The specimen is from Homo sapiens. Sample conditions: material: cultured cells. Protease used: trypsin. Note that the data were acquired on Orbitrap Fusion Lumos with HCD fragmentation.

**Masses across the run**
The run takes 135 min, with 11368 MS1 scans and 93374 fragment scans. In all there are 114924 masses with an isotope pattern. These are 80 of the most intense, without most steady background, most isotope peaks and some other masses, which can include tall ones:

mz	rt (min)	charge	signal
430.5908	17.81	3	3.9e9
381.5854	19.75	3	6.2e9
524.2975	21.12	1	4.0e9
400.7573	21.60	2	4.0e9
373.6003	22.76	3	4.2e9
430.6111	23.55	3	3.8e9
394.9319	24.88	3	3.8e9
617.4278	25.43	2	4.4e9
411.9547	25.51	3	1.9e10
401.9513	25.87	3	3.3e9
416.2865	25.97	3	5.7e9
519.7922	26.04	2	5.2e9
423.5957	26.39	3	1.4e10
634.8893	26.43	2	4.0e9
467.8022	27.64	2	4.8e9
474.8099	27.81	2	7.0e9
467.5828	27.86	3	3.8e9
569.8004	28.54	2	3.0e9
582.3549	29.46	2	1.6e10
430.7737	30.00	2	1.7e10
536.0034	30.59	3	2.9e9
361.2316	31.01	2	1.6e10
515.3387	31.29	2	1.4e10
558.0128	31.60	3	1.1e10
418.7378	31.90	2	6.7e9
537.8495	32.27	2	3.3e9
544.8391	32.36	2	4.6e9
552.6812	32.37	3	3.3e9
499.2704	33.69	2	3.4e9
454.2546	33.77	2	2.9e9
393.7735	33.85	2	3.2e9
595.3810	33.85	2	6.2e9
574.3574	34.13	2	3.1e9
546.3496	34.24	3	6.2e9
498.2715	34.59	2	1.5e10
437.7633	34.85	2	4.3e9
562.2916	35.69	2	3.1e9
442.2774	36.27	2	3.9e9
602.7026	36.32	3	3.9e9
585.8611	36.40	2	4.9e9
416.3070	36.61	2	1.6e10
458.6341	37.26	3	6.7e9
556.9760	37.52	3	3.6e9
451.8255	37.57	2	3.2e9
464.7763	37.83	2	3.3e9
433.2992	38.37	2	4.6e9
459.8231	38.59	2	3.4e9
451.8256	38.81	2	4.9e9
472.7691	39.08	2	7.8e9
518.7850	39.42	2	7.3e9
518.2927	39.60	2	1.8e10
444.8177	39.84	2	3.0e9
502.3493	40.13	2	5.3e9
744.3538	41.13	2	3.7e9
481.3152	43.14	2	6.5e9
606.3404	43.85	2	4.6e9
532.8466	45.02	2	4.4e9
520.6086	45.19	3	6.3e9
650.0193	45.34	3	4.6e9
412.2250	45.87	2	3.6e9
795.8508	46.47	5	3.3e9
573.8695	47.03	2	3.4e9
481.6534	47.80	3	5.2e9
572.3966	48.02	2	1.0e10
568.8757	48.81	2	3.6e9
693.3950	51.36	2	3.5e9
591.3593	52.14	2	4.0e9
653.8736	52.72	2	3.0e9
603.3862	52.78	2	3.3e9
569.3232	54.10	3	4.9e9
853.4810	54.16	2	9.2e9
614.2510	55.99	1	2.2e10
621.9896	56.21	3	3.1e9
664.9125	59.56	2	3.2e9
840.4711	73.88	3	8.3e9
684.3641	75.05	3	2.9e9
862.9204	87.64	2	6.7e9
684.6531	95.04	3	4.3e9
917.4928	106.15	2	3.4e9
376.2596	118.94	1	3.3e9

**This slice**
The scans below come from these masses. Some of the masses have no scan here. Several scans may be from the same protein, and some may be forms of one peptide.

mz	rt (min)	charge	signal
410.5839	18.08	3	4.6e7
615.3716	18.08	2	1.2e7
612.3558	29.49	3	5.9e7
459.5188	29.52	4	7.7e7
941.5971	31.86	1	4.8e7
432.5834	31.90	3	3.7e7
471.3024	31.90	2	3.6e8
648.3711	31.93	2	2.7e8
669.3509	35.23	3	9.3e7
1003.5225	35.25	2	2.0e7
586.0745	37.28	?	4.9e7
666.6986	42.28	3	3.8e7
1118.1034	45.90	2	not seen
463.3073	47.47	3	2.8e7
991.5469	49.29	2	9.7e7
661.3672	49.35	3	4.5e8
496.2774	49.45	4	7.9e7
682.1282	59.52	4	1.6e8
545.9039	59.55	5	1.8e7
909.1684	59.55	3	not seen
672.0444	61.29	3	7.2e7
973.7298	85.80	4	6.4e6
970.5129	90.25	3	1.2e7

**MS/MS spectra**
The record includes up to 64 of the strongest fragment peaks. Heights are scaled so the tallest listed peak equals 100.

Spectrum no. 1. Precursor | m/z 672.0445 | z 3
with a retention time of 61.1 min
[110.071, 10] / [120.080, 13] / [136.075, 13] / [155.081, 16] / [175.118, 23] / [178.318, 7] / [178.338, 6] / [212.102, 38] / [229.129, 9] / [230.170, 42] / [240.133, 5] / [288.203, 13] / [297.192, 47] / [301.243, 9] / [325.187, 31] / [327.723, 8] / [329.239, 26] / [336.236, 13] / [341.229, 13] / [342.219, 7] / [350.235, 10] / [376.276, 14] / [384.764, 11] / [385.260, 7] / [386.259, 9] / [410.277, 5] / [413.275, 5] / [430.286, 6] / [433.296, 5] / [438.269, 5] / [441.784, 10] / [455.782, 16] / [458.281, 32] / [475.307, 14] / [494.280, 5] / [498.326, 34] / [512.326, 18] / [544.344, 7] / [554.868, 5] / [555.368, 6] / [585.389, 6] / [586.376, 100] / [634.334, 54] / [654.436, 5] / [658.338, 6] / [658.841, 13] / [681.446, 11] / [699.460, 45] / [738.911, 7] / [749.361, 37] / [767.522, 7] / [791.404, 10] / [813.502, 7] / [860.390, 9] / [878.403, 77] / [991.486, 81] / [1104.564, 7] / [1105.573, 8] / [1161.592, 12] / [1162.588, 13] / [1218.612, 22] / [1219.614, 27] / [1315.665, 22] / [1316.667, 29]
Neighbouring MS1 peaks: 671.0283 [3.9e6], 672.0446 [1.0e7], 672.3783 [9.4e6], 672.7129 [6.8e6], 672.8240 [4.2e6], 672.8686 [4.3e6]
Suggested sequence: VEK[+229.1629]IPGGIIEDSC[+57.0215]VLR
Assignment confidence: 99%
Source protein: T-complex protein 1 subunit gamma (CCT3, P49368)
Fragment ions:
mz,ion
175.118,y1 +R
288.203,y2 +L
634.334,y5 +SC[+57.0215]V
749.361,y6 +D
878.403,y7 +E
991.486,y8 +I
1104.564,y9 +I
1161.592,y10 +G
1218.612,y11 +G
1315.665,y12 +P
658.338,y12(2+)
586.376,b3 +VEK[+229.1629]
699.460,b4 +I
350.235,b4(2+)
455.782,b7(2+) +PGG
512.326,b8(2+) +I
860.390,y7-H2O
681.446,b4-H2O
341.229,b4-H2O(2+)
155.081,internal-PG
212.102,internal-PGG
325.187,internal-IPGG
438.269,internal-PGGII
230.170,intact tag
1105.573,y9 iso1
1162.588,y10 iso1
1219.614,y11 iso1
1316.667,y12 iso1

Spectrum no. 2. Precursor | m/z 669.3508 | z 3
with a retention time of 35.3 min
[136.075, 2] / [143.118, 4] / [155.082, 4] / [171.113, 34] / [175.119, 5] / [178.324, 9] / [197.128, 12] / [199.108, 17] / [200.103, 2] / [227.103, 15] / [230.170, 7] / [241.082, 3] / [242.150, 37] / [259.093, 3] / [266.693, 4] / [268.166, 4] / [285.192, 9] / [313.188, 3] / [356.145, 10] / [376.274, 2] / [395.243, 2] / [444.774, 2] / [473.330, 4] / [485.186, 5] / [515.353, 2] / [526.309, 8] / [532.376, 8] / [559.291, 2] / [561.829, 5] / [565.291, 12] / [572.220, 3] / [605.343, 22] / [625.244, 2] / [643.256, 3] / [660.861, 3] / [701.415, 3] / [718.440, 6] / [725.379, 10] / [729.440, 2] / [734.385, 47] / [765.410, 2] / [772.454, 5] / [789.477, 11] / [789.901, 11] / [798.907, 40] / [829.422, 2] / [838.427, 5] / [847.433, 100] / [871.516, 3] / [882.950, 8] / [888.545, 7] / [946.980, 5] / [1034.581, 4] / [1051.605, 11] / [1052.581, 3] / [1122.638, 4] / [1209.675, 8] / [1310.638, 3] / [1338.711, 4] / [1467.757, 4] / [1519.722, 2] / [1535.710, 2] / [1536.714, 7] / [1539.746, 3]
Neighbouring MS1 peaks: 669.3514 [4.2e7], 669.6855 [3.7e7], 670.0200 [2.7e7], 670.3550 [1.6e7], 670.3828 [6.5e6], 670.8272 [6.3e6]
Suggested sequence: LGAAPEEESAYVAGEK[+229.1629]R
Assignment confidence: 99%
Source protein: NSFL1 cofactor p47 (NSFL1C, Q9UNZ2)
Fragment ions:
mz,ion
175.119,y1 +R
532.376,y2 +K[+229.1629]
266.693,y2(2+)
718.440,y4 +GE
789.477,y5 +A
395.243,y5(2+)
888.545,y6 +V
444.774,y6(2+)
1051.605,y7 +Y
526.309,y7(2+)
1122.638,y8 +A
561.829,y8(2+)
1209.675,y9 +S
605.343,y9(2+)
1338.711,y10 +E
1467.757,y11 +E
734.385,y11(2+)
798.907,y12(2+) +E
847.433,y13(2+) +P
882.950,y14(2+) +A
946.980,y16(2+) +GA
171.113,b2 +LG
242.150,b3 +A
313.188,b4 +A
515.353,y2-NH3
701.415,y4-NH3
772.454,y5-NH3
871.516,y6-NH3
1034.581,y7-NH3
660.861,y10-H2O(2+)
725.379,y11-H2O(2+)
789.901,y12-H2O(2+)
838.427,y13-H2O(2+)
143.118,a2
285.192,a4
199.108,internal-PE-CO
200.103,internal-GAA
227.103,internal-PE
241.082,internal-EE-H2O
259.093,internal-EE
356.145,internal-PEE
485.186,internal-PEEE
572.220,internal-PEEES
643.256,internal-PEEESA
136.075,imm Y
230.170,intact tag

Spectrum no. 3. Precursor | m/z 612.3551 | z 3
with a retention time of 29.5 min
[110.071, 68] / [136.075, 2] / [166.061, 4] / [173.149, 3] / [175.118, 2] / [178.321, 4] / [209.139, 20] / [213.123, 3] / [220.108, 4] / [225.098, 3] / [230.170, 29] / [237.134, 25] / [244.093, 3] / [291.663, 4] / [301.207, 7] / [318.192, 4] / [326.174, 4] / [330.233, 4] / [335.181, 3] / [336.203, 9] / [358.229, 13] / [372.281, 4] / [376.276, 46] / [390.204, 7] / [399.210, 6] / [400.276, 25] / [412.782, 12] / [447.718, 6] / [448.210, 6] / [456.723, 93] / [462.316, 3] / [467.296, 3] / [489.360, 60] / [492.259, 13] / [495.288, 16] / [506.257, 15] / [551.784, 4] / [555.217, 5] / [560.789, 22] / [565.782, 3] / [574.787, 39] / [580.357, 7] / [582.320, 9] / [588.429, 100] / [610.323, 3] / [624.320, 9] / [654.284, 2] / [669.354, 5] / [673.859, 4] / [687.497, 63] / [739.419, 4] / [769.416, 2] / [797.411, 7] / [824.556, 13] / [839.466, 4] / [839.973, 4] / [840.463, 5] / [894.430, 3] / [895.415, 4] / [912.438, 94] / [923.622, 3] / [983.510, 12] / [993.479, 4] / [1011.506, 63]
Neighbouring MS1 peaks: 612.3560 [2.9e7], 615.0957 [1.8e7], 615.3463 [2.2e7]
Suggested sequence: [+229.1629]-QHSSQDVHVVLK[+229.1629]
Assignment confidence: 99%
Source protein: NSFL1 cofactor p47 (NSFL1C, Q9UNZ2)
Fragment ions:
mz,ion
376.276,y1 +K[+229.1629]
489.360,y2 +L
588.429,y3 +V
687.497,y4 +V
824.556,y5 +H
412.782,y5(2+)
923.622,y6 +V
462.316,y6(2+)
739.419,y11(2+)
358.229,b1 +[+229.1629]-Q
495.288,b2 +H
582.320,b3 +S
291.663,b3(2+)
669.354,b4 +S
335.181,b4(2+)
797.411,b5 +Q
399.210,b5(2+)
912.438,b6 +D
456.723,b6(2+)
1011.506,b7 +V
506.257,b7(2+)
574.787,b8(2+) +H
624.320,b9(2+) +V
673.859,b10(2+) +V
326.174,b4-H2O(2+)
390.204,b5-H2O(2+)
894.430,b6-H2O
895.415,b6-NH3
447.718,b6-H2O(2+)
448.210,b6-NH3(2+)
565.782,b8-H2O(2+)
330.233,a1
467.296,a2
769.416,a5
983.510,a7
209.139,internal-VH-CO
225.098,internal-HS
237.134,internal-VH
244.093,internal-QD
336.203,internal-VHV
110.071,imm H
230.170,intact tag

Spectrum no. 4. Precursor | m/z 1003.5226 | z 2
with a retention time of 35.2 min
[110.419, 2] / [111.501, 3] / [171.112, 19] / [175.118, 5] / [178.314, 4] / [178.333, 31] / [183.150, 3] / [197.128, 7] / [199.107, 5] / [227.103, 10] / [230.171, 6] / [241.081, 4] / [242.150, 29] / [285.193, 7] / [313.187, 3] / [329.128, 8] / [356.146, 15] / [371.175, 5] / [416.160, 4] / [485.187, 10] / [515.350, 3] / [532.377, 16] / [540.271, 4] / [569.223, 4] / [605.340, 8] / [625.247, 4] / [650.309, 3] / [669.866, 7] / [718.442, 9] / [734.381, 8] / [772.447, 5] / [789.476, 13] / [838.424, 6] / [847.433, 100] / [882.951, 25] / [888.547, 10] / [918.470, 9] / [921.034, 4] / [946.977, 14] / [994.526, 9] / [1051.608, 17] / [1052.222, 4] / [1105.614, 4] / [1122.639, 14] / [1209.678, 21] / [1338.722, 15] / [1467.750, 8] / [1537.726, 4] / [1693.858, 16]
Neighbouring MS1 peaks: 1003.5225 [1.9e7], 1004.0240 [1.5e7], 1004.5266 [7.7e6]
The same neutral mass as scan 2, at another charge and at about the same time. Recurring here: that scan's y9, y9(2+), y10, y11, y11(2+), y13(2+), y14(2+) and y16(2+).
Suggested sequence: LGAAPEEESAYVAGEK[+229.1629]R
Assignment confidence: 99%
Source protein: NSFL1 cofactor p47 (NSFL1C, Q9UNZ2)
Fragment ions:
mz,ion
175.118,y1 +R
532.377,y2 +K[+229.1629]
718.442,y4 +GE
789.476,y5 +A
888.547,y6 +V
1051.608,y7 +Y
1122.639,y8 +A
1209.678,y9 +S
605.340,y9(2+)
1338.722,y10 +E
669.866,y10(2+)
1467.750,y11 +E
734.381,y11(2+)
1693.858,y13 +PE
847.433,y13(2+)
882.951,y14(2+) +A
918.470,y15(2+) +A
946.977,y16(2+) +G
171.112,b2 +LG
242.150,b3 +A
313.187,b4 +A
515.350,y2-NH3
772.447,y5-NH3
1105.614,y8-NH3
838.424,y13-H2O(2+)
650.309,b7-H2O
285.193,a4
994.526,precursor-H2O(2+)
199.107,internal-PE-CO
227.103,internal-PE
356.146,internal-PEE
485.187,internal-PEEE
230.171,intact tag

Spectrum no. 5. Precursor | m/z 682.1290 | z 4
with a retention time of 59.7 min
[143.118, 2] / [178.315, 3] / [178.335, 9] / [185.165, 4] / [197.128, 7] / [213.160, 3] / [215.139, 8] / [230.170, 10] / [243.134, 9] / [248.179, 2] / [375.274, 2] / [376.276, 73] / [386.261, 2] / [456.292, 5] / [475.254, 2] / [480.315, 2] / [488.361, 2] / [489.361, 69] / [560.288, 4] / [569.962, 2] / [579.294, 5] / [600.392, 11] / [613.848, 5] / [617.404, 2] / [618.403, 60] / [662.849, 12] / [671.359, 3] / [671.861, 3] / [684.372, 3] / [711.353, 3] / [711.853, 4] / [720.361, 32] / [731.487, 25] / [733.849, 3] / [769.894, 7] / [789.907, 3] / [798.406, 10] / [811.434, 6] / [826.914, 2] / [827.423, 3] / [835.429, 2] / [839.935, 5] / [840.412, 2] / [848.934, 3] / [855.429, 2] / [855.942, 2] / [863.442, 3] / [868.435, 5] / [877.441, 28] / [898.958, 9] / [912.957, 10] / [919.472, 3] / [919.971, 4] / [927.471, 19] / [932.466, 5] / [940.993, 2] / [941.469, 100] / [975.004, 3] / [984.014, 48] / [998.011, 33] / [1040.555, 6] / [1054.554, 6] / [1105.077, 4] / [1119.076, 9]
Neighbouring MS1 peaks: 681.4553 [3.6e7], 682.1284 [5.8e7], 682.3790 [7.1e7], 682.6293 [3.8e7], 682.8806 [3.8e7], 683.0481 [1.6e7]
Suggested sequence: IVSRPEELREDDVGTGAGLLEIK[+229.1629]
Assignment confidence: 99%
Source protein: T-complex protein 1 subunit gamma (CCT3, P49368)
Fragment ions:
mz,ion
376.276,y1 +K[+229.1629]
489.361,y2 +I
618.403,y3 +E
731.487,y4 +L
213.160,b2 +IV
456.292,b4 +SR
811.434,b7 +PEE
662.849,b11(2+)
720.361,b12(2+) +D
769.894,b13(2+) +V
798.406,b14(2+) +G
848.934,b15(2+) +T
877.441,b16(2+) +G
912.957,b17(2+) +A
941.469,b18(2+) +G
998.011,b19(2+) +L
1054.554,b20(2+) +L
1119.076,b21(2+) +E
600.392,y3-H2O
711.353,b12-H2O(2+)
711.853,b12-NH3(2+)
840.412,b15-NH3(2+)
868.435,b16-H2O(2+)
932.466,b18-H2O(2+)
185.165,a2
215.139,internal-EL-CO
243.134,internal-EL
230.170,intact tag

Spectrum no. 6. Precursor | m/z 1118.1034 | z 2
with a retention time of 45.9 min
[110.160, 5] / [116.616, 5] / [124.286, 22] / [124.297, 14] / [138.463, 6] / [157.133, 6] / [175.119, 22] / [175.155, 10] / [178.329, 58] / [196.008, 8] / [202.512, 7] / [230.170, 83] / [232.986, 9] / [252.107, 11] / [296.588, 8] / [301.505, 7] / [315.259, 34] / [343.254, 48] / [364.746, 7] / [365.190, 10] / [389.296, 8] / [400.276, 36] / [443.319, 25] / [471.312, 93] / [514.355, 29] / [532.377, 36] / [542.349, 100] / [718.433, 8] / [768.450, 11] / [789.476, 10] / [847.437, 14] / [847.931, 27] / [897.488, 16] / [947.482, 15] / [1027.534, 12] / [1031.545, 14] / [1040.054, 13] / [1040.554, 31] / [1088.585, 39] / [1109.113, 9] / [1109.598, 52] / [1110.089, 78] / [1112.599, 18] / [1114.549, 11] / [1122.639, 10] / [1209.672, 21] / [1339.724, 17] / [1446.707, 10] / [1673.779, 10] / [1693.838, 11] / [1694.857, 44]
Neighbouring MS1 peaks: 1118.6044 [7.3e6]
Relative to scan 4, the neutral mass is about 229.16 Da heavier. The peaks in common include scan 4's y1, y2, y4, y5, y8, y9, y13 and y13(2+). Shifted by that mass: that scan's b2 to 400.276, b3 to 471.312, b4 to 542.349.
Suggested sequence: [+229.1629]-LGAAPEEESAYVAGEK[+229.1629]R
Assignment confidence: 99%
Source protein: NSFL1 cofactor p47 (NSFL1C, Q9UNZ2)
Fragment ions:
mz,ion
175.119,y1 +R
532.377,y2 +K[+229.1629]
718.433,y4 +GE
789.476,y5 +A
1122.639,y8 +AYV
1209.672,y9 +S
1693.838,y13
847.437,y13(2+)
343.254,b1 +[+229.1629]-L
400.276,b2 +G
471.312,b3 +A
542.349,b4 +A
768.450,b6 +PE
897.488,b7 +E
315.259,a1
443.319,a3
514.355,a4
1109.113,precursor-H2O(2+)
1109.598,precursor-NH3(2+)
230.170,intact tag
847.931,y13(2+) iso1

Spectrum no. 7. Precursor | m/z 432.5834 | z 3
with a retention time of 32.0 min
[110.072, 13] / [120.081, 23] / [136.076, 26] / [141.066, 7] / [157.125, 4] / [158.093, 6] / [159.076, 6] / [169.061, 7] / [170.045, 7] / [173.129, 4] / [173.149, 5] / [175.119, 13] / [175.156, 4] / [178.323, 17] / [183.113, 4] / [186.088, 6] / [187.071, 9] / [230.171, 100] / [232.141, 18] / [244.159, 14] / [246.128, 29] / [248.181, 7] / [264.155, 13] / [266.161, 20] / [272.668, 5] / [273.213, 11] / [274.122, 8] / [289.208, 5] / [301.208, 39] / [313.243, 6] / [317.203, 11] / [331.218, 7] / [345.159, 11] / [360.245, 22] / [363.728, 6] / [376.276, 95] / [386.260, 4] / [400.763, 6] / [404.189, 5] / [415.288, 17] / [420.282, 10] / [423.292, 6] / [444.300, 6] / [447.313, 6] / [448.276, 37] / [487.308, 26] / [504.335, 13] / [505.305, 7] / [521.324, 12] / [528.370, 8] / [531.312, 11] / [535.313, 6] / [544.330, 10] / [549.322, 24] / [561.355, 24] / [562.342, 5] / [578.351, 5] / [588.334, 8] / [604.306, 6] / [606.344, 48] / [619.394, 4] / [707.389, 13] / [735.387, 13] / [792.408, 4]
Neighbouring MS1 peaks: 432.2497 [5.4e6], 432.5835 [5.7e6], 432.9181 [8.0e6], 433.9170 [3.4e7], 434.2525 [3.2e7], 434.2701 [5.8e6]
Suggested sequence: [+229.1629]-AFTGEGQK[+229.1629]
Assignment confidence: 99%
Source protein: NSFL1 cofactor p47 (NSFL1C, Q9UNZ2)
Fragment ions:
mz,ion
376.276,y1 +K[+229.1629]
504.335,y2 +Q
561.355,y3 +G
301.208,b1 +[+229.1629]-A
448.276,b2 +F
549.322,b3 +T
606.344,b4 +G
735.387,b5 +E
792.408,b6 +G
487.308,y2-NH3
244.159,y2-NH3(2+)
544.330,y3-NH3
272.668,y3-NH3(2+)
531.312,b3-H2O
588.334,b4-H2O
273.213,a1
420.282,a2
521.324,a3
578.351,a4
707.389,a5
141.066,internal-TG-H2O
158.093,internal-GQ-CO
159.076,internal-TG
169.061,internal-GE-H2O
186.088,internal-GQ
187.071,internal-GE
120.081,imm F
230.171,intact tag

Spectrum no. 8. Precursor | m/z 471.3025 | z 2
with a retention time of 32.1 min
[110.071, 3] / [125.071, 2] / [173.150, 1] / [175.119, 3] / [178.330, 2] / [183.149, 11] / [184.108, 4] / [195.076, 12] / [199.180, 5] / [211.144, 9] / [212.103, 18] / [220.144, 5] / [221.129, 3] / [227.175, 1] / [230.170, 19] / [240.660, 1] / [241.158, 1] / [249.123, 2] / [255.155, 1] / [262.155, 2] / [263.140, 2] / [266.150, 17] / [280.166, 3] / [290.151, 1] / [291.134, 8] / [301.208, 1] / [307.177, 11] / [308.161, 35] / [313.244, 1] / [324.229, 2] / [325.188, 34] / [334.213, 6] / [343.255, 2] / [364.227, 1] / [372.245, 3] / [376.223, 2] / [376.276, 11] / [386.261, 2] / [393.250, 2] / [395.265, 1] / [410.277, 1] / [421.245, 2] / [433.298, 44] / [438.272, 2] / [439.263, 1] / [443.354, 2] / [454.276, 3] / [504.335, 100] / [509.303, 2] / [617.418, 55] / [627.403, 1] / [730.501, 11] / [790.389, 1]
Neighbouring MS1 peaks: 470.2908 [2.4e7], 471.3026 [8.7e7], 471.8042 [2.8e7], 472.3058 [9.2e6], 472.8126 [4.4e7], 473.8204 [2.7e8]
Suggested sequence: NPLIAGK[+229.1629]
Assignment confidence: 98%
Source protein: Small nuclear ribonucleoprotein Sm D2 (SNRPD2, P62316)
Fragment ions:
mz,ion
376.276,y1 +K[+229.1629]
433.298,y2 +G
504.335,y3 +A
617.418,y4 +I
730.501,y5 +L
212.103,b2 +NP
325.188,b3 +L
438.272,b4 +I
195.076,b2-NH3
307.177,b3-H2O
308.161,b3-NH3
421.245,b4-NH3
184.108,a2
410.277,a4
183.149,internal-PL-CO
199.180,internal-LI-CO
211.144,internal-PL
227.175,internal-LI
324.229,internal-PLI
395.265,internal-PLIA
230.170,intact tag

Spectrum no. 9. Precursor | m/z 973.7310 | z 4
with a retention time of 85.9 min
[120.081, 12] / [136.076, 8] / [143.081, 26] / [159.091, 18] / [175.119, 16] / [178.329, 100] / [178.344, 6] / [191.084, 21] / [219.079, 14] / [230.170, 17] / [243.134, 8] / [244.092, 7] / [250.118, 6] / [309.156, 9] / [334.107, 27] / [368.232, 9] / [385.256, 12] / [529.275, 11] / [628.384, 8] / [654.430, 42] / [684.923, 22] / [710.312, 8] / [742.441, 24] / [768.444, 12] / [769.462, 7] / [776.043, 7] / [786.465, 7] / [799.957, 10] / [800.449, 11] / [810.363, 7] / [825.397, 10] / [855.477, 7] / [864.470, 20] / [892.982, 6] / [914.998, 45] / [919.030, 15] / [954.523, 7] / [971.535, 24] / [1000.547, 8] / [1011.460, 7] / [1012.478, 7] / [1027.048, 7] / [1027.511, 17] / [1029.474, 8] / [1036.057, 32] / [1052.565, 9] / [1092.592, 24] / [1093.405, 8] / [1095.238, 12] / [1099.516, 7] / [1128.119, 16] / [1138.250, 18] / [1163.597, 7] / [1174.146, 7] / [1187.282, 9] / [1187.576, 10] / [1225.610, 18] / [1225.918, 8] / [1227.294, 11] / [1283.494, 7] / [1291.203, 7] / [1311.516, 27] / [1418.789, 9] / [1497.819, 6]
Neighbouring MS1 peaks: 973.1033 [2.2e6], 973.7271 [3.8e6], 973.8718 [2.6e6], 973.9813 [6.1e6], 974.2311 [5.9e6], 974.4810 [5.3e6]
Suggested sequence: SMDFEEAERSEPTQALELTEDDIK[+229.1629]EDGIVPLR
Assignment confidence: 99%
Source protein: Thioredoxin-like protein 1 (TXNL1, O43396)
Fragment ions:
mz,ion
175.119,y1 +R
385.256,y3 +PL
654.430,y6 +GIV
769.462,y7 +D
628.384,y9(2+) +K[+229.1629]E
684.923,y10(2+) +I
742.441,y11(2+) +D
799.957,y12(2+) +D
864.470,y13(2+) +E
914.998,y14(2+) +T
971.535,y15(2+) +L
1036.057,y16(2+) +E
1092.592,y17(2+) +L
1128.119,y18(2+) +A
1291.203,y21(2+) +PTQ
219.079,b2 +SM
334.107,b3 +D
1311.516,b11
368.232,y3-NH3
855.477,y13-H2O(2+)
1027.048,y16-H2O(2+)
191.084,a2
243.134,internal-LE
120.081,imm F
230.170,intact tag

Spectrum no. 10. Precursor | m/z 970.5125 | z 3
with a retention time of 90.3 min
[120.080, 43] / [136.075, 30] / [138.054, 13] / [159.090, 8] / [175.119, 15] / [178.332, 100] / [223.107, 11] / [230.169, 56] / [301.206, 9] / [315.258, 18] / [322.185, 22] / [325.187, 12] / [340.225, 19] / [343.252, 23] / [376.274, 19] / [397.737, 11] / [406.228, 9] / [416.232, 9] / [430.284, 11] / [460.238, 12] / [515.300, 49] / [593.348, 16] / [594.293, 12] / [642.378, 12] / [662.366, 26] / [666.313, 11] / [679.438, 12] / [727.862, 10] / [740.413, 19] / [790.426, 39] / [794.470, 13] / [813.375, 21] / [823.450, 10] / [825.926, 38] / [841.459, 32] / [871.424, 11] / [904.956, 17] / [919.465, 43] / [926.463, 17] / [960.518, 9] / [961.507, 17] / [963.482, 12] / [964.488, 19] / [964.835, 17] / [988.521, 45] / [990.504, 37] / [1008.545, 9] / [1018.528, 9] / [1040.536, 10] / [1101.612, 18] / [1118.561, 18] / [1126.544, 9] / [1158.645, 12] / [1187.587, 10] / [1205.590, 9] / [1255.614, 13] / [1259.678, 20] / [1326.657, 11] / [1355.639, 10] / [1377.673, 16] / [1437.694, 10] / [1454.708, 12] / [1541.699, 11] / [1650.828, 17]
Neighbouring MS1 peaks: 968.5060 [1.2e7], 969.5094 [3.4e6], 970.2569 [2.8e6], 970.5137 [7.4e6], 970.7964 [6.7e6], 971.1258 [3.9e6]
Suggested sequence: [+229.1629]-ISYFTFIGTPVQATNMN[+0.9840]DFK[+229.1629]R
Assignment confidence: 98%
Source protein: Thioredoxin-like protein 1 (TXNL1, O43396)
Fragment ions:
mz,ion
175.119,y1 +R
679.438,y3 +FK[+229.1629]
340.225,y3(2+)
794.470,y4 +D
397.737,y4(2+)
1040.536,y6 +MN[+0.9840]
1255.614,y8 +TN
1326.657,y9 +A
1454.708,y10 +Q
727.862,y10(2+)
1650.828,y12 +PV
825.926,y12(2+)
904.956,y14(2+) +GT
961.507,y15(2+) +I
343.252,b1 +[+229.1629]-I
430.284,b2 +S
593.348,b3 +Y
740.413,b4 +F
841.459,b5 +T
988.521,b6 +F
1101.612,b7 +I
1158.645,b8 +G
1259.678,b9 +T
1437.694,y10-NH3
823.450,b5-H2O
315.258,a1
964.488,precursor-H2O(3+)
964.835,precursor-NH3(3+)
325.187,internal-PVQ
120.080,imm F
136.075,imm Y
230.169,intact tag

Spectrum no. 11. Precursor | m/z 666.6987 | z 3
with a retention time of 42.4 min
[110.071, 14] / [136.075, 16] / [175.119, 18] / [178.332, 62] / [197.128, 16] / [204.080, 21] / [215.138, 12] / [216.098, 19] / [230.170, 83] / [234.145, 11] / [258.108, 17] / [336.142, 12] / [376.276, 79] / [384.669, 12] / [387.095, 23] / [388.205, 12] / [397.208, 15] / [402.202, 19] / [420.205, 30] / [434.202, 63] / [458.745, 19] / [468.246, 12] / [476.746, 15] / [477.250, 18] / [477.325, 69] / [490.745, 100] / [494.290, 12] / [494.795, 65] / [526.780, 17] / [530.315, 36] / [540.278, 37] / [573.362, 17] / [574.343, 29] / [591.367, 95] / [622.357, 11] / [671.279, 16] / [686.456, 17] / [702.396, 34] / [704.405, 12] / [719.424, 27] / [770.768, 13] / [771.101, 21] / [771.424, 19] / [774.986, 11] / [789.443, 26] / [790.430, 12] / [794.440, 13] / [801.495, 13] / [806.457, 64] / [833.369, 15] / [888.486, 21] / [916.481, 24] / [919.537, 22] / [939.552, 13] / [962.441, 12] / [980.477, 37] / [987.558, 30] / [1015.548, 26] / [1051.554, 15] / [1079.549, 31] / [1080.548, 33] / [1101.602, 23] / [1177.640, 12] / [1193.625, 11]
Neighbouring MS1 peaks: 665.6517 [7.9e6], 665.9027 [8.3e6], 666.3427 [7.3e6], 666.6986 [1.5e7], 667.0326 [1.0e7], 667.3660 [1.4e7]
Suggested sequence: [+42.0106]-M[+15.9949]MGHRPVLVLSQNTK[+229.1629]
Assignment confidence: 55%
Close rivals: [+42.0106]-MM[+15.9949]GHRPVLVLSQNTK[+229.1629] (confidence 45%)
The fragments leave the site open.
Source protein: T-complex protein 1 subunit gamma (CCT3, P49368)
Fragment ions, assuming the first:
mz,ion
376.276,y1 +K[+229.1629]
477.325,y2 +T
591.367,y3 +N
719.424,y4 +Q
806.457,y5 +S
919.537,y6 +L
671.279,b5
336.142,b5(2+)
384.669,b6(2+) +P
434.202,b7(2+) +V
980.477,b8 +L
490.745,b8(2+)
1079.549,b9 +V
540.278,b9(2+)
573.362,y3-H2O
574.343,y3-NH3
702.396,y4-NH3
916.481,b8-CH4SO
1015.548,b9-CH4SO
1051.554,a9
197.128,internal-PV
216.098,internal-SQ
110.071,imm H
230.170,intact tag
1080.548,b9 iso1

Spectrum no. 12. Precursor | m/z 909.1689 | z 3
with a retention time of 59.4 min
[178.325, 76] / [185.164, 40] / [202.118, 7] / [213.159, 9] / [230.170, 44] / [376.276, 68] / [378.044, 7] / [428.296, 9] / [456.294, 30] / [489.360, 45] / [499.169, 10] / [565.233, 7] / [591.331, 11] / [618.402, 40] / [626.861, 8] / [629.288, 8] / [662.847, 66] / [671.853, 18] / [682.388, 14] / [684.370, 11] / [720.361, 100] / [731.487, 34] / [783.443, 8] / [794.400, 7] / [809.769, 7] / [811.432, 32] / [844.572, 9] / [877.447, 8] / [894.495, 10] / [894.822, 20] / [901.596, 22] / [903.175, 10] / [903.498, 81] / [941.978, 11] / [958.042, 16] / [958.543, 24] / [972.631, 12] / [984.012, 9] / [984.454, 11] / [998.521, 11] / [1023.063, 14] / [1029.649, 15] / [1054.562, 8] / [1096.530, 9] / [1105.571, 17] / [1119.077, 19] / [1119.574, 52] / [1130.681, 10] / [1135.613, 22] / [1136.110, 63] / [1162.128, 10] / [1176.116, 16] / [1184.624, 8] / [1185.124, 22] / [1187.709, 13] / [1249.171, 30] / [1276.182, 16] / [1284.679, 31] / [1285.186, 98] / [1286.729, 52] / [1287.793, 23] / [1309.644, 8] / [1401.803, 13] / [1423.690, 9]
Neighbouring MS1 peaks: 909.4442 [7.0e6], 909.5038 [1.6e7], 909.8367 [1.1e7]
The same neutral mass as scan 5, at another charge and at about the same time. Recurring here: that scan's b12(2+), b16(2+), b20(2+), b21(2+), y1, y2, y3 and y4.
Suggested sequence: IVSRPEELREDDVGTGAGLLEIK[+229.1629]
Assignment confidence: 99%
Source protein: T-complex protein 1 subunit gamma (CCT3, P49368)
Fragment ions:
mz,ion
376.276,y1 +K[+229.1629]
489.360,y2 +I
618.402,y3 +E
731.487,y4 +L
844.572,y5 +L
901.596,y6 +G
972.631,y7 +A
1029.649,y8 +G
1187.709,y10 +GT
1401.803,y12 +DV
958.042,y16(2+)
1135.613,y19(2+) +PEE
213.159,b2 +IV
456.294,b4 +SR
682.388,b6 +PE
811.432,b7 +E
662.847,b11(2+)
720.361,b12(2+) +D
877.447,b16(2+)
1054.562,b20(2+)
1119.077,b21(2+) +E
794.400,b7-NH3
185.164,a2
428.296,a4
903.175,precursor-H2O(3+)
903.498,precursor-NH3(3+)
230.170,intact tag
958.543,y16(2+) iso1

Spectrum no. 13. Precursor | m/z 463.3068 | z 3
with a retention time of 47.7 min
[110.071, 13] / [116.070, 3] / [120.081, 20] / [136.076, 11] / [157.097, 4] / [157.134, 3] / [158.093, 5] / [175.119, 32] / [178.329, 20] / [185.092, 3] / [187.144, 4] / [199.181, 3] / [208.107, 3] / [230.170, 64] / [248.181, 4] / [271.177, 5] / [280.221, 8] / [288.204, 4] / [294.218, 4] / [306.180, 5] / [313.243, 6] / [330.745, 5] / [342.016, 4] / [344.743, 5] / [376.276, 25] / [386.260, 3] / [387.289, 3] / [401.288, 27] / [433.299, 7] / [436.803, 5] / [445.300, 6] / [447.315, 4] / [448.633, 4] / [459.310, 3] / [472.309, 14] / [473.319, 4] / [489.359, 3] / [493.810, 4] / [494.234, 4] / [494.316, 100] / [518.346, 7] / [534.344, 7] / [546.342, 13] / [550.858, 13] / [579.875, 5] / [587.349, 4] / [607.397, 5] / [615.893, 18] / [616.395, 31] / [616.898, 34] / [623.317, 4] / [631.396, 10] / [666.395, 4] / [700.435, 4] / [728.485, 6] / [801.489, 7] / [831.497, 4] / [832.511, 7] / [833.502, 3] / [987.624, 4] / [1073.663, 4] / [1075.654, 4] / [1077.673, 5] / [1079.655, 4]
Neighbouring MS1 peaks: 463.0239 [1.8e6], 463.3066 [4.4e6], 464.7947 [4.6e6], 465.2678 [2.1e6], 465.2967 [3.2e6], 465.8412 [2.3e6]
Suggested sequence: [+229.1629]-K[+229.1629]TIADIIR
Assignment confidence: 99%
Source protein: T-complex protein 1 subunit gamma (CCT3, P49368)
Fragment ions:
mz,ion
175.119,y1 +R
288.204,y2 +I
401.288,y3 +I
587.349,y5 +AD
700.435,y6 +I
801.489,y7 +T
294.218,b1(2+) +[+229.1629]-K[+229.1629]
344.743,b2(2+) +T
436.803,b4(2+) +IA
987.624,b5 +D
494.316,b5(2+)
550.858,b6(2+) +I
607.397,b7(2+) +I
158.093,y1-NH3
271.177,y2-NH3
230.170,intact tag

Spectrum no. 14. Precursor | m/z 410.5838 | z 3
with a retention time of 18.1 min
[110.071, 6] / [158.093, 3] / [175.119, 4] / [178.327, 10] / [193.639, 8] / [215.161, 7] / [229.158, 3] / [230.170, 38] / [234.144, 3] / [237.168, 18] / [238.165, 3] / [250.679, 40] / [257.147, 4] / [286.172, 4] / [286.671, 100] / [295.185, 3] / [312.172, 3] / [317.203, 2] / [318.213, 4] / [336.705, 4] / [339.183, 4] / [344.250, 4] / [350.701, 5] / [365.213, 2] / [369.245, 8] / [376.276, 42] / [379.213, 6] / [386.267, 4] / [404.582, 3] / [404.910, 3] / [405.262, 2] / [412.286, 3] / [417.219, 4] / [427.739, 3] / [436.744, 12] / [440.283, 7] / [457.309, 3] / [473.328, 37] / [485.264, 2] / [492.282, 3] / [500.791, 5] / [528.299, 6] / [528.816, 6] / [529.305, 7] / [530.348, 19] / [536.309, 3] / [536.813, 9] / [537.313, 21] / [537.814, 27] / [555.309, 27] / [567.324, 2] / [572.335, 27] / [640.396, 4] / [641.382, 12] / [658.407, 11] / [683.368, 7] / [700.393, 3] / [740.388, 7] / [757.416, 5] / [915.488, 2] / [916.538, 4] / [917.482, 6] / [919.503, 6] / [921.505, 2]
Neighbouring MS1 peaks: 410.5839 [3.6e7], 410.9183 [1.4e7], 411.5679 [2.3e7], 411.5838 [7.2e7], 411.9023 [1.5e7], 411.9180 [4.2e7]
Suggested sequence: [+229.1629]-RADQGPK[+229.1629]
Assignment confidence: 99%
Source protein: Eukaryotic translation initiation factor 4 gamma 3 (EIF4G3, O43432)
Fragment ions:
mz,ion
376.276,y1 +K[+229.1629]
473.328,y2 +P
237.168,y2(2+)
530.348,y3 +G
658.407,y4 +Q
386.267,b1 +[+229.1629]-R
193.639,b1(2+)
457.309,b2 +A
229.158,b2(2+)
572.335,b3 +D
286.671,b3(2+)
700.393,b4 +Q
350.701,b4(2+)
757.416,b5 +G
379.213,b5(2+)
427.739,b6(2+) +P
640.396,y4-H2O
641.382,y4-NH3
440.283,b2-NH3
555.309,b3-NH3
683.368,b4-NH3
740.388,b5-NH3
404.582,precursor-H2O(3+)
404.910,precursor-NH3(3+)
230.170,intact tag

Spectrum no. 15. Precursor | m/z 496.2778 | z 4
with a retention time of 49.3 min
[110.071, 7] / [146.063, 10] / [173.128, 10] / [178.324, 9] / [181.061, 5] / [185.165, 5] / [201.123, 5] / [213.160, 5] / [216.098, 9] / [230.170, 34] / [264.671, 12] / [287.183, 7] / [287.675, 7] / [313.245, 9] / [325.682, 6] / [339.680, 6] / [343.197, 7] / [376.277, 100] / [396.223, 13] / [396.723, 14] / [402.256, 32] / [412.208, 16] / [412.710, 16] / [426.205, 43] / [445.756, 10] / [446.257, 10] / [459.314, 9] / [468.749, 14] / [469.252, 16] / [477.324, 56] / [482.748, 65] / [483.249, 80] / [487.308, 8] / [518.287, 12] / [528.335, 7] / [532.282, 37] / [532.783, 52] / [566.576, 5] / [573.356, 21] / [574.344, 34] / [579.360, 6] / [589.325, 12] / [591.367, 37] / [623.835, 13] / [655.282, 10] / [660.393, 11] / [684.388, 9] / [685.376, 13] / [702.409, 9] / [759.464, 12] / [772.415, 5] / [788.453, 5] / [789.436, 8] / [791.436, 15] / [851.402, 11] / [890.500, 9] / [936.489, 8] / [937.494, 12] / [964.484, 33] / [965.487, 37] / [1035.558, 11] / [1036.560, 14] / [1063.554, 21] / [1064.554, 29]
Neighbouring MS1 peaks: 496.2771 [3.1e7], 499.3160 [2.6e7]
Suggested sequence: [+42.0106]-MMGHRPVLVLSQNTK[+229.1629]
Assignment confidence: 99%
Source protein: T-complex protein 1 subunit gamma (CCT3, P49368)
Fragment ions:
mz,ion
376.277,y1 +K[+229.1629]
477.324,y2 +T
591.367,y3 +N
655.282,b5
851.402,b7 +PV
426.205,b7(2+)
964.484,b8 +L
482.748,b8(2+)
1063.554,b9 +V
532.282,b9(2+)
459.314,y2-H2O
573.356,y3-H2O
574.344,y3-NH3
287.183,y3-H2O(2+)
287.675,y3-NH3(2+)
788.453,y5-H2O
789.436,y5-NH3
146.063,a1
936.489,a8
1035.558,a9
173.128,internal-LS-CO
185.165,internal-VL-CO
201.123,internal-LS
213.160,internal-VL
216.098,internal-SQ
110.071,imm H
230.170,intact tag
965.487,b8 iso1
1036.560,a9 iso1

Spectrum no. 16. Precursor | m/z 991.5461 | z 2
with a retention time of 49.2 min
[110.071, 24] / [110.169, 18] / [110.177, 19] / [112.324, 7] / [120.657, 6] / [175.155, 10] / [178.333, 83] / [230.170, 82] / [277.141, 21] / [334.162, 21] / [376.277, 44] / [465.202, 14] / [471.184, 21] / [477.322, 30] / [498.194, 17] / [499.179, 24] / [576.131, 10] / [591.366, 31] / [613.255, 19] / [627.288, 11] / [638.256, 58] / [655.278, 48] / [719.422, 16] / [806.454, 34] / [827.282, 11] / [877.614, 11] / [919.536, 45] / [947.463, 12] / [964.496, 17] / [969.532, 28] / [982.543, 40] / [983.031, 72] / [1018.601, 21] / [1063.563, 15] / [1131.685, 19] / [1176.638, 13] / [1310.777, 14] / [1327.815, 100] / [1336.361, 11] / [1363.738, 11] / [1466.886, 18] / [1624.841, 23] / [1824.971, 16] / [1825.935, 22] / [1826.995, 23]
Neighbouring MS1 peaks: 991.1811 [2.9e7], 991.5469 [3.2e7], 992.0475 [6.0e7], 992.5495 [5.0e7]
Same neutral mass as scan 15, in a different charge state and at about the same time. Recurring here: scan 15's b5, b8, b9, y1, y2 and y3.
Suggested sequence: [+42.0106]-MMGHRPVLVLSQNTK[+229.1629]
Assignment confidence: 99%
Source protein: T-complex protein 1 subunit gamma (CCT3, P49368)
Fragment ions:
mz,ion
376.277,y1 +K[+229.1629]
477.322,y2 +T
591.366,y3 +N
719.422,y4 +Q
806.454,y5 +S
919.536,y6 +L
1018.601,y7 +V
1131.685,y8 +L
1327.815,y10 +PV
499.179,b4
655.278,b5 +R
964.496,b8 +PVL
1063.563,b9 +V
1176.638,b10 +L
1310.777,y10-NH3
1466.886,y11-NH3
638.256,b5-NH3
947.463,b8-NH3
471.184,a4
627.288,a5
982.543,precursor-H2O(2+)
983.031,precursor-NH3(2+)
110.071,imm H
230.170,intact tag

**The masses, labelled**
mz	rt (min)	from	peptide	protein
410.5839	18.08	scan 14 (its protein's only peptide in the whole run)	[+229.1629]-RADQGPK[+229.1629]	EIF4G3 (rests on one peptide)
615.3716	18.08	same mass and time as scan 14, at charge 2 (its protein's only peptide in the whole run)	[+229.1629]-RADQGPK[+229.1629]	EIF4G3 (rests on one peptide)
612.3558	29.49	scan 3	[+229.1629]-QHSSQDVHVVLK[+229.1629]	NSFL1C
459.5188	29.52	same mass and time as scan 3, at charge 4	[+229.1629]-QHSSQDVHVVLK[+229.1629]	NSFL1C
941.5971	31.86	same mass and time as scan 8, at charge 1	NPLIAGK[+229.1629]	SNRPD2
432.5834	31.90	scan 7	[+229.1629]-AFTGEGQK[+229.1629]	NSFL1C
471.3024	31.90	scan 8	NPLIAGK[+229.1629]	SNRPD2
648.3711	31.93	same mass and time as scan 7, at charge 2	[+229.1629]-AFTGEGQK[+229.1629]	NSFL1C
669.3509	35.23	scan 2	LGAAPEEESAYVAGEK[+229.1629]R	NSFL1C
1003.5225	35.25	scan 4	LGAAPEEESAYVAGEK[+229.1629]R	NSFL1C
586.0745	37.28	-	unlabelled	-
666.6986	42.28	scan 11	[+42.0106]-M[+15.9949]MGHRPVLVLSQNTK[+229.1629] (site uncertain)	CCT3
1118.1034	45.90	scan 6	[+229.1629]-LGAAPEEESAYVAGEK[+229.1629]R	NSFL1C
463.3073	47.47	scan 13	[+229.1629]-K[+229.1629]TIADIIR	CCT3
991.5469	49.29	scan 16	[+42.0106]-MMGHRPVLVLSQNTK[+229.1629]	CCT3
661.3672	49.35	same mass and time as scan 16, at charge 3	[+42.0106]-MMGHRPVLVLSQNTK[+229.1629]	CCT3
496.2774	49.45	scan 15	[+42.0106]-MMGHRPVLVLSQNTK[+229.1629]	CCT3
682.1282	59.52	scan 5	IVSRPEELREDDVGTGAGLLEIK[+229.1629]	CCT3
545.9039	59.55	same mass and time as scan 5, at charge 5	IVSRPEELREDDVGTGAGLLEIK[+229.1629]	CCT3
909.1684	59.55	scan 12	IVSRPEELREDDVGTGAGLLEIK[+229.1629]	CCT3
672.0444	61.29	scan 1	VEK[+229.1629]IPGGIIEDSC[+57.0215]VLR	CCT3
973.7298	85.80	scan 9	SMDFEEAERSEPTQALELTEDDIK[+229.1629]EDGIVPLR	TXNL1
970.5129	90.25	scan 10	[+229.1629]-ISYFTFIGTPVQATNMN[+0.9840]DFK[+229.1629]R	TXNL1

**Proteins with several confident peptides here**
- Scans 1, 5, 11, 12, 13, 15 and 16: 4 peptides of T-complex protein 1 subunit gamma (CCT3, P49368). These scans cover residues 1-15, 31-38, 201-216 and 331-353 of its 545 residues.
- Scans 2, 3, 4, 6 and 7: 3 peptides of NSFL1 cofactor p47 (NSFL1C, Q9UNZ2). These scans cover residues 157-185 and 252-259 of its 370 residues.
- Scans 9 and 10: 2 peptides of Thioredoxin-like protein 1 (TXNL1, O43396). These scans cover residues 203-234 and 260-280 of its 289 residues.